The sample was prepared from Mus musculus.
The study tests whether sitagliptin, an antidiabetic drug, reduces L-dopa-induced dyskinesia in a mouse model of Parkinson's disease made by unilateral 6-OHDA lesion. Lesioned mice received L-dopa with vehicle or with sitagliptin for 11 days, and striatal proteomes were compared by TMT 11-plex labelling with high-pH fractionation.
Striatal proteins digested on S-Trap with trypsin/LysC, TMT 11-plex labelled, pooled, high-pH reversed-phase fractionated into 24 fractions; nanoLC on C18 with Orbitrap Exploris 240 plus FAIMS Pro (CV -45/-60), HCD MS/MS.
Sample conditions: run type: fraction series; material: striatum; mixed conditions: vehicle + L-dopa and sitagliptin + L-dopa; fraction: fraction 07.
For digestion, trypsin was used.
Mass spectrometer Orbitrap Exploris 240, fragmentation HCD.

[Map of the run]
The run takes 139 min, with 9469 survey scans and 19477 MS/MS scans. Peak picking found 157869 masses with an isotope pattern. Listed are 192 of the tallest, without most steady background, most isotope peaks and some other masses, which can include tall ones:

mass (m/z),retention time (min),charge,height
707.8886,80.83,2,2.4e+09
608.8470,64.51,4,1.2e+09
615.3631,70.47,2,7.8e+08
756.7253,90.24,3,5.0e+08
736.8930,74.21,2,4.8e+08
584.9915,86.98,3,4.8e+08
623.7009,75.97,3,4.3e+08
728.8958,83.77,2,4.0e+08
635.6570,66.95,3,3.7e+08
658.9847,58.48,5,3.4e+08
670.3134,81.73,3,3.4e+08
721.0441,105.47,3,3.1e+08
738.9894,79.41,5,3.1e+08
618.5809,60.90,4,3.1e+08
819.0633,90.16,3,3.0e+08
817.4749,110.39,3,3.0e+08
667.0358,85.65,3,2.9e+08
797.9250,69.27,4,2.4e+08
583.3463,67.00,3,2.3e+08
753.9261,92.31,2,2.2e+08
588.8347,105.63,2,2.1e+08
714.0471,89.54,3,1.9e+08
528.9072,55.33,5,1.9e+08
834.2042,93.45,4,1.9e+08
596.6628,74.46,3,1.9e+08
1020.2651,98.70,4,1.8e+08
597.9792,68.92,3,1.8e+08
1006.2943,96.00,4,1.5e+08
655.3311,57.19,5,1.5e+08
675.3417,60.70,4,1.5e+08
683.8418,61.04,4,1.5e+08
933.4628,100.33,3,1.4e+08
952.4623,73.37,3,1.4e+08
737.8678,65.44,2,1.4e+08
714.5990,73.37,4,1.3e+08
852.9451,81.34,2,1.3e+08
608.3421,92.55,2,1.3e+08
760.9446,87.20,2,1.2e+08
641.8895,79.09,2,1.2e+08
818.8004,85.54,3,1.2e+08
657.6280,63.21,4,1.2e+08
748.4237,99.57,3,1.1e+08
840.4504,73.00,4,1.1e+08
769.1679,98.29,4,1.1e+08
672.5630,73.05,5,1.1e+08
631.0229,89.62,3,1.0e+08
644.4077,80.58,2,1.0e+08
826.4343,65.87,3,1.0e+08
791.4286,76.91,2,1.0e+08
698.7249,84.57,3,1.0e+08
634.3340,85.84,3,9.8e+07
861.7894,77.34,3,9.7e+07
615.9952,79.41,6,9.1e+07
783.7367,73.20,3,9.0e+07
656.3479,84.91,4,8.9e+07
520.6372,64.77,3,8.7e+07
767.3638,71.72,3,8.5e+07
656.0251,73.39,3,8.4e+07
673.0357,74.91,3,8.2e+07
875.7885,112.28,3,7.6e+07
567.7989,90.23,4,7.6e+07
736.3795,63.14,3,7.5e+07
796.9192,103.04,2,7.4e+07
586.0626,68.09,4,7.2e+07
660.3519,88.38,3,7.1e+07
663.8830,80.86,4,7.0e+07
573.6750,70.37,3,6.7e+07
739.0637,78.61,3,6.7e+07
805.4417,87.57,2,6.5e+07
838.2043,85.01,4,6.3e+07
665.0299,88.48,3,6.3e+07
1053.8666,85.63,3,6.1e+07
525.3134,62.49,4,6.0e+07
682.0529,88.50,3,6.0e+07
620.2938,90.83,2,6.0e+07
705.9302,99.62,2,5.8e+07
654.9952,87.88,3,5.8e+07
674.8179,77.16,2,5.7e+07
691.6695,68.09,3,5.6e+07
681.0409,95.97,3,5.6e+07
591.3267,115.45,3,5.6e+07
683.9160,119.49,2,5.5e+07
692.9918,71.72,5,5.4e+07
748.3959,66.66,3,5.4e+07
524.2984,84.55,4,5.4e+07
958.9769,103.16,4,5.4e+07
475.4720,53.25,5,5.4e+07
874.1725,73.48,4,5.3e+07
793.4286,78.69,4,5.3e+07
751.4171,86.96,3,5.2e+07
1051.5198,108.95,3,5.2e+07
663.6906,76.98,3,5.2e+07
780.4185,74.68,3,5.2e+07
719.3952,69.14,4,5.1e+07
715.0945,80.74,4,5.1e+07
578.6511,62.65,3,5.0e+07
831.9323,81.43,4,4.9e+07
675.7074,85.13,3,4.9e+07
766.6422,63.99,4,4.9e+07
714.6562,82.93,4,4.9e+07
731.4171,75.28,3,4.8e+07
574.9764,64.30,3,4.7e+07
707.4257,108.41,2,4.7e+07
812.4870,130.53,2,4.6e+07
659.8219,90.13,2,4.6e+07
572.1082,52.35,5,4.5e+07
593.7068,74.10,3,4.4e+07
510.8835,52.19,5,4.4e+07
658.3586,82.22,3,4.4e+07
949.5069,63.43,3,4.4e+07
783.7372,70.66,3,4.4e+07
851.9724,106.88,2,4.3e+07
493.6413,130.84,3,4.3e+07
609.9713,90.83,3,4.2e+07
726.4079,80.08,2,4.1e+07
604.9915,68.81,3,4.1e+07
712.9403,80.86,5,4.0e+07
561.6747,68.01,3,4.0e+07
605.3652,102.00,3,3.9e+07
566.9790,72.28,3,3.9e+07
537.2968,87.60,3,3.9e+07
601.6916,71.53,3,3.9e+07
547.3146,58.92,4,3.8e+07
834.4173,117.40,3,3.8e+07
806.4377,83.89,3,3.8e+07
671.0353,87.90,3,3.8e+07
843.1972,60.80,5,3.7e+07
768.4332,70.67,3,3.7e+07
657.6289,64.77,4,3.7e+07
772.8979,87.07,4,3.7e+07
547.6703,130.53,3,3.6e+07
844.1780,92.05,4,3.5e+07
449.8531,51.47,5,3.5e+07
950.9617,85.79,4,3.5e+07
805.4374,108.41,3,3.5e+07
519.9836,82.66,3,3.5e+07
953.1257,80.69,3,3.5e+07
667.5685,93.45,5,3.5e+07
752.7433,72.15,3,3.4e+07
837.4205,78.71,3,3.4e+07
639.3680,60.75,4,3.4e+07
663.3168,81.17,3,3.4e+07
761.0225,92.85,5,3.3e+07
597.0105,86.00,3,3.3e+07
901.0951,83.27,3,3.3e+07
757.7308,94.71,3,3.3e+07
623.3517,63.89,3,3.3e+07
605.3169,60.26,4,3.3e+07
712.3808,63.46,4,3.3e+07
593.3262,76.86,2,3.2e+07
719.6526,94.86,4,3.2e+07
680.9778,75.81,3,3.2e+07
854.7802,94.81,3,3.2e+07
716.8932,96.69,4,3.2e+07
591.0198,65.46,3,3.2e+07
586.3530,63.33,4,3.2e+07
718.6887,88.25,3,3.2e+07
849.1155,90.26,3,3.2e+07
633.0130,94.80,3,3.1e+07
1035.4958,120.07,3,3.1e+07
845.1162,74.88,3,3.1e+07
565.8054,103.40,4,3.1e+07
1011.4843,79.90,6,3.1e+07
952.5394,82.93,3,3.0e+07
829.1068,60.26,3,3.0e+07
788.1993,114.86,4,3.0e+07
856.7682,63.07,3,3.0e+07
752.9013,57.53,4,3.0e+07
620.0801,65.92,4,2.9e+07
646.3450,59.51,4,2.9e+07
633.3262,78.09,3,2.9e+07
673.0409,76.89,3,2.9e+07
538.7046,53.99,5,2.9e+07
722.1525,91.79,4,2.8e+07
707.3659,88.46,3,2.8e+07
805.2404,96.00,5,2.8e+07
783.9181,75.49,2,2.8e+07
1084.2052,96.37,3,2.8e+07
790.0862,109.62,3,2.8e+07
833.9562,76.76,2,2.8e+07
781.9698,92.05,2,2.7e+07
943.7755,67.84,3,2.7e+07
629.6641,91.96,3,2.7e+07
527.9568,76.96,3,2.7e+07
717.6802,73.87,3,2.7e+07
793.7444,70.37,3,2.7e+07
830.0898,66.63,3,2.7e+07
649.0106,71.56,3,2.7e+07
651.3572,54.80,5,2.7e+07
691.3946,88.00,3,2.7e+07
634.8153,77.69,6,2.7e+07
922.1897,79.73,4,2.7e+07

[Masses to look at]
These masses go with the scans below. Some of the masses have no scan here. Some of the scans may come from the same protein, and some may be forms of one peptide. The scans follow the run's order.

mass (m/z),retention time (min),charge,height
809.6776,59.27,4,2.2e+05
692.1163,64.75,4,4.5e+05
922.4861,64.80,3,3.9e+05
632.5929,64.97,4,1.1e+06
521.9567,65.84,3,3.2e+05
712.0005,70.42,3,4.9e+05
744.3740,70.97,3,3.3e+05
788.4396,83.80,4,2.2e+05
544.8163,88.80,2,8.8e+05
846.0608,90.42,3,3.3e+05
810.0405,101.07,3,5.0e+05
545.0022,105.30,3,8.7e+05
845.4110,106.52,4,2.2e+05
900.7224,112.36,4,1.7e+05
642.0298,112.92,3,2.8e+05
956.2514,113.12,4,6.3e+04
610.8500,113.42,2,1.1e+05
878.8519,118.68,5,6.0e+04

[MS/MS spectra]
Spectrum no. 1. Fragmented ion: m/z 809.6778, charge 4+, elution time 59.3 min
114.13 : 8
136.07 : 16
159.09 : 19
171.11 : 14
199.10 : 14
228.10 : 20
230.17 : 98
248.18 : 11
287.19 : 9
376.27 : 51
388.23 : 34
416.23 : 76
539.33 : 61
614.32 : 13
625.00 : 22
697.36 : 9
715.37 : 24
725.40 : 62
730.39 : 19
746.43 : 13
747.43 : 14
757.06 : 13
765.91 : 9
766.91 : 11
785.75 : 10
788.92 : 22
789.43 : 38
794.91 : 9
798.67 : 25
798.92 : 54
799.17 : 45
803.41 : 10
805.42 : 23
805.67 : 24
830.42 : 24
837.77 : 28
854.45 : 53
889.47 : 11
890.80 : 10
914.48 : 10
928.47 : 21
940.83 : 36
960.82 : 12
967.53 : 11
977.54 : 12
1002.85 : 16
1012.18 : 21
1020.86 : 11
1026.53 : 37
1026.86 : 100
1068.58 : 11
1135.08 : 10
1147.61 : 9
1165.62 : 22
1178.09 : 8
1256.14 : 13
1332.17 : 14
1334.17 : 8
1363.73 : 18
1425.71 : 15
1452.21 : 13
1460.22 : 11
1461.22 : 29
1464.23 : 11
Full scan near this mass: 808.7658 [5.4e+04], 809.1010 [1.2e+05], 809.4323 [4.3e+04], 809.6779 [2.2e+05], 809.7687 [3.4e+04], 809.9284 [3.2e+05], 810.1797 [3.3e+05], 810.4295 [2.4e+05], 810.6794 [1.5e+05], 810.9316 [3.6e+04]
Peak annotations: 376.27 y1; 539.33 y2; 725.40 y3; 854.45 y4; 967.53 y5; 1068.58 y6; 1165.62 y7; 1363.73 y9; 788.92 y11 2+; 1147.61 y15 2+; 803.41 y16 3+; 940.83 y20 3+; 287.19 b1; 416.23 b2; 614.32 b4; 715.37 b5; 730.39 b9 2+; 765.91 b10 2+; 830.42 b11 2+; 625.00 b13 3+; 1135.08 b17 2+; 757.06 b17 3+; 1256.14 b19 2+; 837.77 b19 3+; 697.36 b5-H2O; 928.47 b13-NH3 2+; 388.23 a2; 805.42 prec-NH3 4+; 171.11 internal-PT-CO; 199.10 internal-PT; 136.07 immonium Y; 159.09 immonium W; 230.17 whole tag; 789.43 y11 2+ isotope; 805.67 prec-NH3 4+ isotope
Putative IDs:
1) (+229.16)-GEPTTLNC(+57.02)K(+229.16)AEGRPTPTIEWYK(+229.16), 99%

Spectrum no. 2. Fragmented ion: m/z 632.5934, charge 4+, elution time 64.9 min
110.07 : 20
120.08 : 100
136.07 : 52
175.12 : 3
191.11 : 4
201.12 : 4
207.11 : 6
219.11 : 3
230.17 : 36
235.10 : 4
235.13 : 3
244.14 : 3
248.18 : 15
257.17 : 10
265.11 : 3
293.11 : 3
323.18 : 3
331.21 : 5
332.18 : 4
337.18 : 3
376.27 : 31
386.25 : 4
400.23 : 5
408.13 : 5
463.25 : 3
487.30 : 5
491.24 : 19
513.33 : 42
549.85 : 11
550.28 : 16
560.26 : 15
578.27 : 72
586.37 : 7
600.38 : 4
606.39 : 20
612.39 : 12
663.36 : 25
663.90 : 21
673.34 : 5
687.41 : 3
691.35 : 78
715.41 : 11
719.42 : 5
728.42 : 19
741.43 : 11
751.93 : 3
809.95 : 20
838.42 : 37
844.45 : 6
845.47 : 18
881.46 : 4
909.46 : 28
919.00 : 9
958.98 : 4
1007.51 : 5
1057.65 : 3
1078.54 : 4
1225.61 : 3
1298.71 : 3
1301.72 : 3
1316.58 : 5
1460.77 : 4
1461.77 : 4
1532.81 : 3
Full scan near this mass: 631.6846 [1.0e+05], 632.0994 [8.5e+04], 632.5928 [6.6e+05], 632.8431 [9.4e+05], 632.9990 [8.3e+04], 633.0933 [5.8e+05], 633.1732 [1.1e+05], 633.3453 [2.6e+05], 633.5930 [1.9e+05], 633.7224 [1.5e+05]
Peak annotations: 376.27 y1; 513.33 y2; 257.17 y2 2+; 612.39 y3; 741.43 y4; 549.85 y5 2+; 606.39 y6 2+; 663.90 y7 2+; 728.42 y8 2+; 809.95 y9 2+; 845.47 y10 2+; 919.00 y11 2+; 331.21 b1; 491.24 b2; 578.27 b3; 691.35 b4; 838.42 b5; 909.46 b6; 1316.58 b9; 719.42 y8-H2O 2+; 560.26 b3-H2O; 673.34 b4-H2O; 463.25 a2; 550.28 a3; 663.36 a4; 881.46 a6; 191.11 internal-FA-CO; 201.12 internal-SI; 207.11 internal-AY-CO; 219.11 internal-FA; 235.10 internal-AY; 265.11 internal-YE-CO; 293.11 internal-YE; 408.13 internal-YED; 487.30 internal-K(+229.16)E; 586.37 internal-DIK(+229.16); 600.38 internal-IK(+229.16)E; 715.41 internal-EDIK(+229.16); 110.07 immonium H; 120.08 immonium F; 136.07 immonium Y; 230.17 whole tag
Putative IDs:
1) (+229.16)-TC(+57.02)SIFAYEDIK(+229.16)EVHK(+229.16), 99%

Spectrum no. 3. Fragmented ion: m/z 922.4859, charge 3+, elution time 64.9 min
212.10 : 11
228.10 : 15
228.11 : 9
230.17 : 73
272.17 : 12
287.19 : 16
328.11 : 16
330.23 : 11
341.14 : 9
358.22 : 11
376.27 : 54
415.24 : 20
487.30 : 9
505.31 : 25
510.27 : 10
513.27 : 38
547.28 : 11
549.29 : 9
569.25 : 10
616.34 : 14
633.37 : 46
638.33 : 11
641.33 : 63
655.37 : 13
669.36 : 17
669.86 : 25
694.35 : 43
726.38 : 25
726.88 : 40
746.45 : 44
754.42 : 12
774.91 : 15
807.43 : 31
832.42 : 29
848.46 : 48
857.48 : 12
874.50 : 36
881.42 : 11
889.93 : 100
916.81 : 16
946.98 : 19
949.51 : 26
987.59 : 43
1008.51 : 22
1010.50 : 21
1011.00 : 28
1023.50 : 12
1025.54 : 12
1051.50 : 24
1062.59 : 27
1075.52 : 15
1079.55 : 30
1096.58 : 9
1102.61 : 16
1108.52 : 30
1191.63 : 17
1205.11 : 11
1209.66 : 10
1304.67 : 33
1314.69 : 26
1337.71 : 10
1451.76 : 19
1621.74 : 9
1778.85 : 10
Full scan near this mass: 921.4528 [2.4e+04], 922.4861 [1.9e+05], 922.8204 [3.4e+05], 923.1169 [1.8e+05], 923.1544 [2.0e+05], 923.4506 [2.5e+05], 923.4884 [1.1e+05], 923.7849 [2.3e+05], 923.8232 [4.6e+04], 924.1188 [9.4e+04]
Peak annotations: 376.27 y1; 505.31 y2; 633.37 y3; 746.45 y4; 874.50 y5; 987.59 y6; 1102.61 y7; 1314.69 y9; 287.19 b1; 358.22 b2; 415.24 b3; 641.33 b5; 754.42 b6; 1025.54 b8; 513.27 b8 2+; 1096.58 b9; 1209.66 b10; 1337.71 b11; 669.36 b11 2+; 1451.76 b12; 726.38 b12 2+; 774.91 b13 2+; 832.42 b14 2+; 1778.85 b15; 889.93 b15 2+; 1010.50 b17 2+; 487.30 y2-H2O; 616.34 y3-NH3; 857.48 y5-NH3; 1008.51 b8-NH3; 1079.55 b9-NH3; 881.42 b15-NH3 2+; 330.23 a2; 916.81 prec-NH3 3+; 212.10 internal-NP; 328.11 internal-PN(+0.98)D; 569.25 internal-PN(+0.98)DIQ; 230.17 whole tag; 669.86 b11 2+ isotope; 726.88 b12 2+ isotope; 1011.00 b17 2+ isotope
Putative IDs:
1) (+229.16)-GAGPEIRDAIQNPN(+0.98)DIQLQEK(+229.16), 99%

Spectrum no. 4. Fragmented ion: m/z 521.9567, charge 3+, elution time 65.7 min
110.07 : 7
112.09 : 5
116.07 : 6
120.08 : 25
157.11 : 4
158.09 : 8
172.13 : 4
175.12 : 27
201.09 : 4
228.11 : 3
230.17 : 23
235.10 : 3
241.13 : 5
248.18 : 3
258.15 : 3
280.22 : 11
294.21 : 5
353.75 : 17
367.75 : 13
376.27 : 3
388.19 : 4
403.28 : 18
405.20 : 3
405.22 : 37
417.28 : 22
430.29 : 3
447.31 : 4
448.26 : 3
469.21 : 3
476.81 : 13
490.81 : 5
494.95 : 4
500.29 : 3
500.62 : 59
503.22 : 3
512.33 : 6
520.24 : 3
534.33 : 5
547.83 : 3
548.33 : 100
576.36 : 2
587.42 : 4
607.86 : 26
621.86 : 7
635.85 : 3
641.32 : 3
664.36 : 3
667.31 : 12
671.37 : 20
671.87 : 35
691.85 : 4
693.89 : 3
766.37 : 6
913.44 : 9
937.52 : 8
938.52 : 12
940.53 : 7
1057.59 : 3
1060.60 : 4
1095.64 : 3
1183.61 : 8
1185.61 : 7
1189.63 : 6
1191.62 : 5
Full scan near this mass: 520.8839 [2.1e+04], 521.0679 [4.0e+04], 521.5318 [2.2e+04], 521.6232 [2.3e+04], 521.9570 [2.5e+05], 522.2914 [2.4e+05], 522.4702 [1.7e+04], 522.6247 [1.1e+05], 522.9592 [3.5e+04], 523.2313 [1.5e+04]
Peak annotations: 175.12 y1; 469.21 y3; 587.42 b1; 294.21 b1 2+; 367.75 b2 2+; 417.28 b3 2+; 490.81 b4 2+; 1095.64 b5; 548.33 b5 2+; 621.86 b6 2+; 157.11 y1-H2O; 158.09 y1-NH3; 258.15 y2-CH4SO; 405.22 y3-CH4SO; 520.24 y4-CH4SO; 667.31 y5-CH4SO; 766.37 y6-CH4SO; 913.44 y7-CH4SO; 500.62 prec-CH4SO 3+; 112.09 immonium R-NH3; 120.08 immonium F; 230.17 whole tag
Putative IDs:
1) (+229.16)-K(+229.16)FVFDFM(+15.99)R, 99%

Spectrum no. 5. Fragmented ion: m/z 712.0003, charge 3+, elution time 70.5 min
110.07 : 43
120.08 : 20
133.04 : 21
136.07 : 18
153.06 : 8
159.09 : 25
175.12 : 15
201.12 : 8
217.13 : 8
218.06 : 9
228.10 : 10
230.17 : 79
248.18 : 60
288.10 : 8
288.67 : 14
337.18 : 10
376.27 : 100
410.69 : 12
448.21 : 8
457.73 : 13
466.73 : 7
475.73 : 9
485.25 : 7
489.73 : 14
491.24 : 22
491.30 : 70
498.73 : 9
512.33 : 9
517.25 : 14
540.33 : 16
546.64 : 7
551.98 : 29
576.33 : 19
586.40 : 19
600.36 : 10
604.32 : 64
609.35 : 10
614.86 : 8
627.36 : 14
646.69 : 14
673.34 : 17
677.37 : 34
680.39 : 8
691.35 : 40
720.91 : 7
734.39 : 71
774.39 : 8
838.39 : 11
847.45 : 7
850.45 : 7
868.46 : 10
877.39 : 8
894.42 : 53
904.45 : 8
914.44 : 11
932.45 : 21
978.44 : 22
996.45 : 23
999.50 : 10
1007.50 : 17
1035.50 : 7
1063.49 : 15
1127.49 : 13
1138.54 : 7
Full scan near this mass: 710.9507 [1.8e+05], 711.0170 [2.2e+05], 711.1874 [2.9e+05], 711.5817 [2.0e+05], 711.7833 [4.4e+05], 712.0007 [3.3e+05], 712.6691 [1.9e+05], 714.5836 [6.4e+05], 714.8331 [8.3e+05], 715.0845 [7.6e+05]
Peak annotations: 376.27 y1; 491.30 y2; 677.37 y3; 734.39 y4; 894.42 y5; 1007.50 y6; 1138.54 y7; 491.24 b3; 604.32 b4; 691.35 b5; 838.39 b6; 996.45 b8; 1127.49 b9; 877.39 y5-NH3; 540.33 b4-CH4SO; 627.36 b5-CH4SO; 673.34 b5-H2O; 774.39 b6-CH4SO; 932.45 b8-CH4SO; 978.44 b8-H2O; 1063.49 b9-CH4SO; 576.33 a4; 201.12 internal-LS; 218.06 internal-C(+57.02)G; 133.04 immonium C(cam); 159.09 immonium W; 230.17 whole tag
Putative IDs:
1) (+229.16)-GM(+15.99)GLSM(+15.99)GTMIC(+57.02)GWDK(+229.16), 99%

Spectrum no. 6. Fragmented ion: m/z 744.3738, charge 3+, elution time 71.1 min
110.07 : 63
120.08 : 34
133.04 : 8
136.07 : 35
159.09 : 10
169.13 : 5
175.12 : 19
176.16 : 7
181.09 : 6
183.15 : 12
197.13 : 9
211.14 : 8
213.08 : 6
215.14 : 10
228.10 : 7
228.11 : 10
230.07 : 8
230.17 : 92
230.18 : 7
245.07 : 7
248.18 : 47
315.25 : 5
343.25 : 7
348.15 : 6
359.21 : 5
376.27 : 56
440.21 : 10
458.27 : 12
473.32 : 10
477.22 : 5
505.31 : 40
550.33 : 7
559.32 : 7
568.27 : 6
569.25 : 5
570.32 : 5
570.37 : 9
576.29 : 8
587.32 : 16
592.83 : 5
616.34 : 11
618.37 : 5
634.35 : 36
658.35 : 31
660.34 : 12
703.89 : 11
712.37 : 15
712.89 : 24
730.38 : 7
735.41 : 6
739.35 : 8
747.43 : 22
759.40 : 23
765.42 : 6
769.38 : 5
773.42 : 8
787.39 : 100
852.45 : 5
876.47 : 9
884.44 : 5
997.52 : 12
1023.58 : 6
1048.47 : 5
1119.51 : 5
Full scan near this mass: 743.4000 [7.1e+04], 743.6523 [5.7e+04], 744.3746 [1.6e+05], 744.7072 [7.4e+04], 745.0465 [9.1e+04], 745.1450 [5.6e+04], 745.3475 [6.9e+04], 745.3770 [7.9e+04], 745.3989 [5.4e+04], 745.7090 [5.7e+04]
Peak annotations: 376.27 y1; 505.31 y2; 634.35 y3; 747.43 y4; 876.47 y5; 343.25 b1; 458.27 b2; 587.32 b3; 658.35 b4; 787.39 b5; 884.44 b6; 997.52 b7; 616.34 y3-H2O; 769.38 b5-H2O; 315.25 a1; 559.32 a3; 759.40 a5; 440.21 internal-PLND; 569.25 internal-PLNDE; 230.17 whole tag
Putative IDs:
1) (+229.16)-IDEAEPLNDEELEEK(+229.16), 99%

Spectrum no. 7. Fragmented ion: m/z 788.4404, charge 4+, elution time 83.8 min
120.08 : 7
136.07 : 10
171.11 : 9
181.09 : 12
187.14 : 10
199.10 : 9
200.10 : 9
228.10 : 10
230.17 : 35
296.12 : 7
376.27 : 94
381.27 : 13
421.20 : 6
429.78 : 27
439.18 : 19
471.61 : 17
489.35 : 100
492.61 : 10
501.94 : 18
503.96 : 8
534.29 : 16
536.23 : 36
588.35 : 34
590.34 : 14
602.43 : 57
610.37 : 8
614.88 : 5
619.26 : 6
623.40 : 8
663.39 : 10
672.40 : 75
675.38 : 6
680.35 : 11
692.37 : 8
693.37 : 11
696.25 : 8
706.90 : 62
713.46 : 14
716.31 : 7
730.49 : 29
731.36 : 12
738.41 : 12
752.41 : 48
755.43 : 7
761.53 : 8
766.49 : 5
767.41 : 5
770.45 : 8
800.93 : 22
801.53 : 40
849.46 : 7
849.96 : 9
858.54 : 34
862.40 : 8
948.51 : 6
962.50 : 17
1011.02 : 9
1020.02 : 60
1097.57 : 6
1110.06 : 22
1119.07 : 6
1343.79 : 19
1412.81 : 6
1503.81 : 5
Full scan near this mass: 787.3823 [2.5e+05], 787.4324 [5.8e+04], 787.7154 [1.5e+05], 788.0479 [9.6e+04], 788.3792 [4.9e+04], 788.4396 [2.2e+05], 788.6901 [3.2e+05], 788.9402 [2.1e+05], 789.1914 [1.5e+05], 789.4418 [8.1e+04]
Peak annotations: 376.27 y1; 489.35 y2; 602.43 y3; 730.49 y4; 801.53 y5; 858.54 b3; 429.78 b3 2+; 614.88 b7 2+; 1343.79 b8; 672.40 b8 2+; 1503.81 b9; 752.41 b9 2+; 501.94 b9 3+; 800.93 b10 2+; 534.29 b10 3+; 849.46 b11 2+; 962.50 b13 2+; 1020.02 b14 2+; 680.35 b14 3+; 1119.07 b16 2+; 713.46 y4-NH3; 663.39 b8-H2O 2+; 1011.02 b14-H2O 2+; 1110.06 b16-H2O 2+; 171.11 internal-PT-CO; 181.09 internal-PT-H2O; 199.10 internal-PT; 200.10 internal-AQ; 421.20 internal-PPPE; 439.18 internal-PPED; 536.23 internal-PPPED; 230.17 whole tag; 849.96 b11 2+ isotope
Putative IDs:
1) (+229.16)-K(+229.16)RN(+0.98)GSLLDC(+57.02)PPPEDPTIAQLLK(+229.16), 99%

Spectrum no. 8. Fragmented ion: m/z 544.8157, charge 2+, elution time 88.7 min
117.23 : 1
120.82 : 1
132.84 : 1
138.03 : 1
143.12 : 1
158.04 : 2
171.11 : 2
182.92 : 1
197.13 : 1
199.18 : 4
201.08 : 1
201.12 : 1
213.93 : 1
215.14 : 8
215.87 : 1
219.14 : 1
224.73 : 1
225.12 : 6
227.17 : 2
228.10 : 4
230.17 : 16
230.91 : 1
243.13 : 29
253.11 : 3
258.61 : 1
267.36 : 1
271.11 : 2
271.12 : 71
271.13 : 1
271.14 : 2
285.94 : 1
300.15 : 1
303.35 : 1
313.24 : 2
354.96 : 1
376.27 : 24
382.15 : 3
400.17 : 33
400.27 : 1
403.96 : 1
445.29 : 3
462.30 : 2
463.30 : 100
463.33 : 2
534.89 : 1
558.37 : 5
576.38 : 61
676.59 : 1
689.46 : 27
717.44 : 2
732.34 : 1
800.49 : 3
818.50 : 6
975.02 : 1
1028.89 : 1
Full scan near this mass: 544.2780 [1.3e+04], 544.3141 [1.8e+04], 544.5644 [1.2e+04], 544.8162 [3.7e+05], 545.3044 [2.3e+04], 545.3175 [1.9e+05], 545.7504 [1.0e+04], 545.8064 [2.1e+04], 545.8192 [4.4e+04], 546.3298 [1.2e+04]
Peak annotations: none made
Putative IDs: none found

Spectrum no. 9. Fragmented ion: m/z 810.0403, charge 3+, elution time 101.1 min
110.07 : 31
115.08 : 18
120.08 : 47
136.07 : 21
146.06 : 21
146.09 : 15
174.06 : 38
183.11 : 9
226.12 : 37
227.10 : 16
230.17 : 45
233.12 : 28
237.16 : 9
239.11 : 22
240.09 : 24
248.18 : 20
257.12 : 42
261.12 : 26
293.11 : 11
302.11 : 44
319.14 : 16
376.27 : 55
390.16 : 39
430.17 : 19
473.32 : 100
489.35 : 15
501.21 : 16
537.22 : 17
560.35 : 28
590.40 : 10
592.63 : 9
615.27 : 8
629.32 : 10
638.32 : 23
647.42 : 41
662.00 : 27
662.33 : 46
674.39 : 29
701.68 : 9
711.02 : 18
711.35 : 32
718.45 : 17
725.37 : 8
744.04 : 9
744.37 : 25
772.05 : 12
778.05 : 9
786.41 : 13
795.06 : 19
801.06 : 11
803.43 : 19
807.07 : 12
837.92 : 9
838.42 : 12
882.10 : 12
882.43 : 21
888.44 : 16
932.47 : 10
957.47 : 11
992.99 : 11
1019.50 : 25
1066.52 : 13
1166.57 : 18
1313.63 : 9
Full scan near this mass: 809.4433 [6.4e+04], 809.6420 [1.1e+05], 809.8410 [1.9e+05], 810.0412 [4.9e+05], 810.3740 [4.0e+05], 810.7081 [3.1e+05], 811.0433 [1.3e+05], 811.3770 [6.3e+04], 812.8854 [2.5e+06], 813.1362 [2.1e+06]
Peak annotations: 376.27 y1; 473.32 y2; 237.16 y2 2+; 560.35 y3; 674.39 y4; 803.43 y5; 932.47 y6; 1019.50 y7; 1166.57 y8; 1313.63 y9; 174.06 b1; 302.11 b2; 430.17 b3; 501.21 b4; 786.41 y5-NH3; 146.06 a1; 390.16 internal-PYE; 537.22 internal-PYEF; 615.27 internal-PQPYE; 120.08 immonium F; 136.07 immonium Y; 230.17 whole tag
Putative IDs:
1) (+42.01)-MQQAPQPYEFFSEENSPK(+229.16), 99%

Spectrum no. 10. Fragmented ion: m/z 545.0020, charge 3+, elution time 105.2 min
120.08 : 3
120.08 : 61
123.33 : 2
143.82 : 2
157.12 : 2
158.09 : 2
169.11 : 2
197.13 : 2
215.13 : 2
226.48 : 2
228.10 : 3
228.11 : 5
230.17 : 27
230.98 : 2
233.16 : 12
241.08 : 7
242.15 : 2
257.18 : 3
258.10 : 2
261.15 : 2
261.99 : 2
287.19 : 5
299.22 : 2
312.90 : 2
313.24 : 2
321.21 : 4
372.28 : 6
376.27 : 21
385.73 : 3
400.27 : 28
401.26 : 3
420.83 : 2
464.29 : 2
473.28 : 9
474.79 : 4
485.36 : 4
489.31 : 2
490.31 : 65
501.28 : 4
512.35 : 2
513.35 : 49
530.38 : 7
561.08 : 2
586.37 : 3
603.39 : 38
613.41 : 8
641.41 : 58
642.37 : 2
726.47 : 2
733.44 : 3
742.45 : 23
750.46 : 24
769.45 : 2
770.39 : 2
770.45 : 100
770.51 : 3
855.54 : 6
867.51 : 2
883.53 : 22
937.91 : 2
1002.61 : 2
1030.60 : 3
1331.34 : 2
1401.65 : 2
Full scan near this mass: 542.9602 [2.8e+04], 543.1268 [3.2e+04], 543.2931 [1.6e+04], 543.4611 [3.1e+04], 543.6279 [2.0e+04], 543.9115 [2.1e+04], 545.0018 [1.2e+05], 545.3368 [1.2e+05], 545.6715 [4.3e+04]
Peak annotations: 376.27 y1; 490.31 y2; 603.39 y3; 750.46 y4; 287.19 b1; 400.27 b2; 513.35 b3; 641.41 b4; 770.45 b5; 883.53 b6; 1030.60 b7; 473.28 y2-NH3; 586.37 y3-NH3; 733.44 y4-NH3; 372.28 a2; 485.36 a3; 613.41 a4; 742.45 a5; 855.54 a6; 1002.61 a7; 233.16 internal-LF-CO; 242.15 internal-LQ; 258.10 internal-QE; 261.15 internal-LF; 120.08 immonium F; 230.17 whole tag
Putative IDs:
1) (+229.16)-GILQELFLNK(+229.16), 99%

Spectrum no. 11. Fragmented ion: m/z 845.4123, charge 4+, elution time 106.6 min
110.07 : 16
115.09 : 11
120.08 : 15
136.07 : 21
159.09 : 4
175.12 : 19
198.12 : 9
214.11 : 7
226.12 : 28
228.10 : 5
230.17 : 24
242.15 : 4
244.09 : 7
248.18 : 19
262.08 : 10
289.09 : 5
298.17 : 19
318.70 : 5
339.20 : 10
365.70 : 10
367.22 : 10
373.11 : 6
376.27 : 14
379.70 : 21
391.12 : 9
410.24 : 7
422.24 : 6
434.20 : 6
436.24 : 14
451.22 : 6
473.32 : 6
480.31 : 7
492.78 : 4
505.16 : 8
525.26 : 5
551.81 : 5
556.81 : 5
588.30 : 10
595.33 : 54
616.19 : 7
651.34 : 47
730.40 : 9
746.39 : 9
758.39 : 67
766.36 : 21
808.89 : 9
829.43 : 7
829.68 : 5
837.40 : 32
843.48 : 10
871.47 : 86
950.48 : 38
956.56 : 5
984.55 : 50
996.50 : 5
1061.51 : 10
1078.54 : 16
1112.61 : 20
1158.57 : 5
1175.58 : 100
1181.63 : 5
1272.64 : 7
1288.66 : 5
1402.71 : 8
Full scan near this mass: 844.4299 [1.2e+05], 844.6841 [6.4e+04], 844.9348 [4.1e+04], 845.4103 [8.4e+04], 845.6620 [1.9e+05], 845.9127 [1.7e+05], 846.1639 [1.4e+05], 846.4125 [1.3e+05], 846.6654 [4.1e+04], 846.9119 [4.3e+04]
Peak annotations: 175.12 y1; 451.22 y3; 226.12 y3 2+; 651.34 y5; 766.36 y6; 837.40 y7; 950.48 y8; 1078.54 y9; 1175.58 y10; 588.30 y10 2+; 1288.66 y11; 1402.71 y12; 367.22 b1; 480.31 b2; 595.33 b3; 298.17 b3 2+; 758.39 b4; 379.70 b4 2+; 871.47 b5; 436.24 b5 2+; 984.55 b6; 492.78 b6 2+; 1112.61 b7; 556.81 b7 2+; 1272.64 b8; 808.89 b11 2+; 434.20 y3-NH3; 1061.51 y9-NH3; 1158.57 y10-NH3; 730.40 a4; 843.48 a5; 956.56 a6; 214.11 internal-NV; 242.15 internal-IQ; 244.09 internal-NE; 262.08 internal-C(+57.02)T; 289.09 internal-QC(+57.02); 339.20 internal-IPQ; 373.11 internal-NEM(+15.99)-H2O; 391.12 internal-NEM(+15.99); 410.24 internal-PQLA; 505.16 internal-C(+57.02)TNE; 525.26 internal-PQLAD; 110.07 immonium H; 120.08 immonium F; 136.07 immonium Y; 230.17 whole tag
Putative IDs:
1) (+229.16)-HLDYLIQC(+57.02)TNEM(+15.99)NVNIPQLADSLFER, 99%

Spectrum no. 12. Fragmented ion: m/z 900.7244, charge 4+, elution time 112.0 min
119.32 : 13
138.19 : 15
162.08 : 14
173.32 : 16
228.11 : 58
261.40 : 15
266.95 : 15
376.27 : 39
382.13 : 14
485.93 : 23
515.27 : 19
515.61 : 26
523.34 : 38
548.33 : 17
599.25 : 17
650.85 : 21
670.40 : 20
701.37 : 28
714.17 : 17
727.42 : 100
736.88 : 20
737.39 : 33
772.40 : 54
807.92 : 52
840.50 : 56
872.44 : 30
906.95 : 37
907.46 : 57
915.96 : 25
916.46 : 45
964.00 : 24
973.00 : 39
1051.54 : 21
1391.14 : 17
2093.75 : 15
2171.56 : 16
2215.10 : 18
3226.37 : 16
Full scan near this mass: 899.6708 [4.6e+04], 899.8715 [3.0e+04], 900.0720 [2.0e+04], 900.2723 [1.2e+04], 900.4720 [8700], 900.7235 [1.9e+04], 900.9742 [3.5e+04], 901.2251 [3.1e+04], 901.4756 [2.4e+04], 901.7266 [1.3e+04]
Peak annotations: 376.27 y1; 523.34 y2; 670.40 y3; 727.42 y4; 840.50 y5; 650.85 b11 2+; 701.37 b12 2+; 736.88 b13 2+; 772.40 b14 2+; 807.92 b15 2+; 872.44 b16 2+; 915.96 b17 2+; 906.95 b17-H2O 2+; 737.39 b13 2+ isotope; 907.46 b17-H2O 2+ isotope; 916.46 b17 2+ isotope
Putative IDs:
1) (+229.16)-RTGPAATTLSDTAAAESLVDSSEVTVIGFFK(+229.16), 90%

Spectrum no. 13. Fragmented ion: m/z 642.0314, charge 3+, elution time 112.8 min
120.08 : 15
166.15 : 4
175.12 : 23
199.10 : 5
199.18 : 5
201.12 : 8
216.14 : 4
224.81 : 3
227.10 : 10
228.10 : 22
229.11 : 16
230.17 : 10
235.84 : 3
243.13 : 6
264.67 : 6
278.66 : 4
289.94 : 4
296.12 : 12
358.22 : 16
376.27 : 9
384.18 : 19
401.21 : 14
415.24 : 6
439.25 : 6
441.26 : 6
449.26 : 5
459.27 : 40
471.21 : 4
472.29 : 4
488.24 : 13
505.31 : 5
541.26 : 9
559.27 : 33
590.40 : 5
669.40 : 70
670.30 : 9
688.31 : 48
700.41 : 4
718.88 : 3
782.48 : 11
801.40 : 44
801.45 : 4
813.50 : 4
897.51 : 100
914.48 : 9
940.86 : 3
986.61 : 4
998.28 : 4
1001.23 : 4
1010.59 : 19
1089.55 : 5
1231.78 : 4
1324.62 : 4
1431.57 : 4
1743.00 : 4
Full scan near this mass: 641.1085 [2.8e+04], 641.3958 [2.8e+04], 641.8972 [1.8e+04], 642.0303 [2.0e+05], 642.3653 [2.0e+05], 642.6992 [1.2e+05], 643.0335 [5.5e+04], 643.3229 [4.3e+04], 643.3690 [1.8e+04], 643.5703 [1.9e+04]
Peak annotations: 175.12 y1; 401.21 y3; 488.24 y4; 559.27 y5; 688.31 y6; 801.40 y7; 914.48 y8; 358.22 b1; 459.27 b2; 669.40 b4; 782.48 b5; 897.51 b6; 1010.59 b7; 384.18 y3-NH3; 471.21 y4-NH3; 541.26 y5-H2O; 670.30 y6-H2O; 441.26 b2-H2O; 199.10 internal-TP; 201.12 internal-ID-CO; 227.10 internal-PE; 229.11 internal-ID; 243.13 internal-LE; 439.25 internal-PLID; 230.17 whole tag
Putative IDs:
1) (+229.16)-QTPLIDLLLEASPER, 99%

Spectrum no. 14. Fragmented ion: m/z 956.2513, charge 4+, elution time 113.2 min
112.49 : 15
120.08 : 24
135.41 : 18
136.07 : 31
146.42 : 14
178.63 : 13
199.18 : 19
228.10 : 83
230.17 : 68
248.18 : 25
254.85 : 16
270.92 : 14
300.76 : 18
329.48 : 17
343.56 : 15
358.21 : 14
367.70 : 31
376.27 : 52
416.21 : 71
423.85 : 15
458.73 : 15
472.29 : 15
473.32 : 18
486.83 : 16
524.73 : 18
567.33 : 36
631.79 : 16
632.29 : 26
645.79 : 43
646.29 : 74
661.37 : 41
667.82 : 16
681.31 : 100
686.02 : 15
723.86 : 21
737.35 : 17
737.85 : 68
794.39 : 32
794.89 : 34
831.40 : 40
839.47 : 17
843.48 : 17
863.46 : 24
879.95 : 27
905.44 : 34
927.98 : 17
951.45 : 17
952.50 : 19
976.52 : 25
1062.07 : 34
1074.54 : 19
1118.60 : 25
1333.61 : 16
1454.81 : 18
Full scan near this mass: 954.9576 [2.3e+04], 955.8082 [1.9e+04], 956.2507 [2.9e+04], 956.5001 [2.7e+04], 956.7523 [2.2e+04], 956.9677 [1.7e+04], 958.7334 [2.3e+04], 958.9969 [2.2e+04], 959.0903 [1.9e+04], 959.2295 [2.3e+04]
Peak annotations: 376.27 y1; 661.37 y4; 567.33 y6 2+; 976.52 y13 2+; 831.40 b5; 416.21 b5 2+; 524.73 b7 2+; 645.79 b9 2+; 681.31 b10 2+; 737.85 b11 2+; 794.39 b12 2+; 1074.54 b17 2+; 136.07 immonium Y; 230.17 whole tag; 794.89 b12 2+ isotope
Putative IDs:
1) (+229.16)-DRQSN(+0.98)GC(+57.02)IEALLLGIYNLEIADK(+229.16)DGNNK(+229.16), 90%

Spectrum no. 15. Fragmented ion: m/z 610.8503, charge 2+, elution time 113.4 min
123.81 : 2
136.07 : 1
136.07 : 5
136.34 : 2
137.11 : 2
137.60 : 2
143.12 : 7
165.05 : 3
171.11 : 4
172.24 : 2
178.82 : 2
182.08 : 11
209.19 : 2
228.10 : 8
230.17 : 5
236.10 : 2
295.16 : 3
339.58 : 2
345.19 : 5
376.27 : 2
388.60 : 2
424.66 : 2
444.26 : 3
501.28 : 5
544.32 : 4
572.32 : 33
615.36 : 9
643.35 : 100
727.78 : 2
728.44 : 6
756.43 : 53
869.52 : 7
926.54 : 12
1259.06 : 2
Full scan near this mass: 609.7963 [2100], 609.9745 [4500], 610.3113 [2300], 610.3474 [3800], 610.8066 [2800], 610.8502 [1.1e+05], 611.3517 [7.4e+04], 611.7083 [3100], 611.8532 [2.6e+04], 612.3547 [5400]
Peak annotations: 182.08 y1; 295.16 y2; 345.19 b1; 444.26 b2; 501.28 b3; 572.32 b4; 643.35 b5; 756.43 b6; 869.52 b7; 926.54 b8; 544.32 a4; 615.36 a5; 728.44 a6; 143.12 internal-LG-CO; 171.11 internal-LG; 136.07 immonium Y; 230.17 whole tag
Putative IDs:
1) (+229.16)-DVGAAILGLY, 99%

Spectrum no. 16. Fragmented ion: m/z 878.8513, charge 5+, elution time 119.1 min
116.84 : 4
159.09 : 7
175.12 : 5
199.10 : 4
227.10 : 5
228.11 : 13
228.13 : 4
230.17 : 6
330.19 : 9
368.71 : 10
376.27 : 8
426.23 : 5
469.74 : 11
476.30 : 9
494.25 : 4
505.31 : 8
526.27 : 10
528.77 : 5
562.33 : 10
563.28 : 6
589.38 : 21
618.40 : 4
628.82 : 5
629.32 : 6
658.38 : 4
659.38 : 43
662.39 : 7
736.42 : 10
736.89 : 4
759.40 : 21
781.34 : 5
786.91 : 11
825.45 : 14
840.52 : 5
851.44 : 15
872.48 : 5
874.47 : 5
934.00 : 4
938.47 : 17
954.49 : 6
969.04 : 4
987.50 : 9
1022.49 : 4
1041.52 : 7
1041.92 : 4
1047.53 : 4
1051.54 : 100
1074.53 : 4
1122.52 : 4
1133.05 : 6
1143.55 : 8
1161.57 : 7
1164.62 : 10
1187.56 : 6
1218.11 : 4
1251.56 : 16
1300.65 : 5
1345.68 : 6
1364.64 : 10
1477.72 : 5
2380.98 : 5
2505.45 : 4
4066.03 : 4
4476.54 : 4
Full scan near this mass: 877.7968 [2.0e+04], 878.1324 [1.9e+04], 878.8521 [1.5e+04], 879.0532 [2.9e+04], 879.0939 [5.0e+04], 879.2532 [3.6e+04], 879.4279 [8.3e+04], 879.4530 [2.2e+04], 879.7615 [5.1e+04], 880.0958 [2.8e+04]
Peak annotations: 376.27 y1; 505.31 y2; 562.33 y3; 659.38 y4; 330.19 y4 2+; 874.47 y6; 1133.05 y17 2+; 1218.11 y19 2+; 759.40 b5; 872.48 b6; 987.50 b7; 1074.53 b8; 1161.57 b9; 1345.68 b11; 1143.55 b9-H2O; 228.13 internal-GIG; 159.09 immonium W; 230.17 whole tag
Putative IDs:
1) (+229.16)-LVSDDLDSSLANLVGNLGIGN(+0.98)GTTK(+229.16)N(+0.98)DVSWSQPGEK(+229.16), 85%

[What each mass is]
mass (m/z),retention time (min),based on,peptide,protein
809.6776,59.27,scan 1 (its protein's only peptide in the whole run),(+229.16)-GEPTTLNC(+57.02)K(+229.16)AEGRPTPTIEWYK(+229.16),Robo2 (rests on one peptide)
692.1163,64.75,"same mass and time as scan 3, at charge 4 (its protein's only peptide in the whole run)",(+229.16)-GAGPEIRDAIQNPN(+0.98)DIQLQEK(+229.16),Cyria (rests on one peptide)
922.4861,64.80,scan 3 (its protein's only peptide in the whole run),(+229.16)-GAGPEIRDAIQNPN(+0.98)DIQLQEK(+229.16),Cyria (rests on one peptide)
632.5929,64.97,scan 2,(+229.16)-TC(+57.02)SIFAYEDIK(+229.16)EVHK(+229.16),Wdfy3
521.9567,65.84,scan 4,(+229.16)-K(+229.16)FVFDFM(+15.99)R,Wdfy3
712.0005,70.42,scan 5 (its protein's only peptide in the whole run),(+229.16)-GM(+15.99)GLSM(+15.99)GTMIC(+57.02)GWDK(+229.16),Psmb5 (rests on one peptide)
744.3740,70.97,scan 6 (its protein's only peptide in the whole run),(+229.16)-IDEAEPLNDEELEEK(+229.16),Smarca5 (rests on one peptide)
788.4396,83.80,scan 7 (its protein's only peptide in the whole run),(+229.16)-K(+229.16)RN(+0.98)GSLLDC(+57.02)PPPEDPTIAQLLK(+229.16),Pik3r4 (rests on one peptide)
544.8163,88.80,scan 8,unknown,-
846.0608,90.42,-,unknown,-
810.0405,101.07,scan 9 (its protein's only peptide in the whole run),(+42.01)-MQQAPQPYEFFSEENSPK(+229.16),Sos2 (rests on one peptide)
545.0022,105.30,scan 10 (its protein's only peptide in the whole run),(+229.16)-GILQELFLNK(+229.16),Ppp1r10 (rests on one peptide)
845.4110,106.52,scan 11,(+229.16)-HLDYLIQC(+57.02)TNEM(+15.99)NVNIPQLADSLFER,Picalm
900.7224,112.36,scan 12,(+229.16)-RTGPAATTLSDTAAAESLVDSSEVTVIGFFK(+229.16),P4hb
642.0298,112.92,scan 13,(+229.16)-QTPLIDLLLEASPER,Wdfy3
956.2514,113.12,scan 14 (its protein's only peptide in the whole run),(+229.16)-DRQSN(+0.98)GC(+57.02)IEALLLGIYNLEIADK(+229.16)DGNNK(+229.16),Hycc2 (rests on one peptide)
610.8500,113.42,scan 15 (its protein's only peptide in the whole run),(+229.16)-DVGAAILGLY,Rprml (rests on one peptide)
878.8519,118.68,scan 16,(+229.16)-LVSDDLDSSLANLVGNLGIGN(+0.98)GTTK(+229.16)N(+0.98)DVSWSQPGEK(+229.16),Picalm

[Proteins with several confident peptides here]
- Scans 2, 4 and 13: 3 peptides of WD repeat and FYVE domain-containing protein 3 (Wdfy3, Q6VNB8). These scans cover residues 1960-1967, 1982-1996 and 2587-2601 of its 3508 residues.
- Scans 11 and 16: 2 peptides of Phosphatidylinositol-binding clathrin assembly protein (Picalm, Q7M6Y3). These scans cover residues 41-66 and 535-570 of its 660 residues.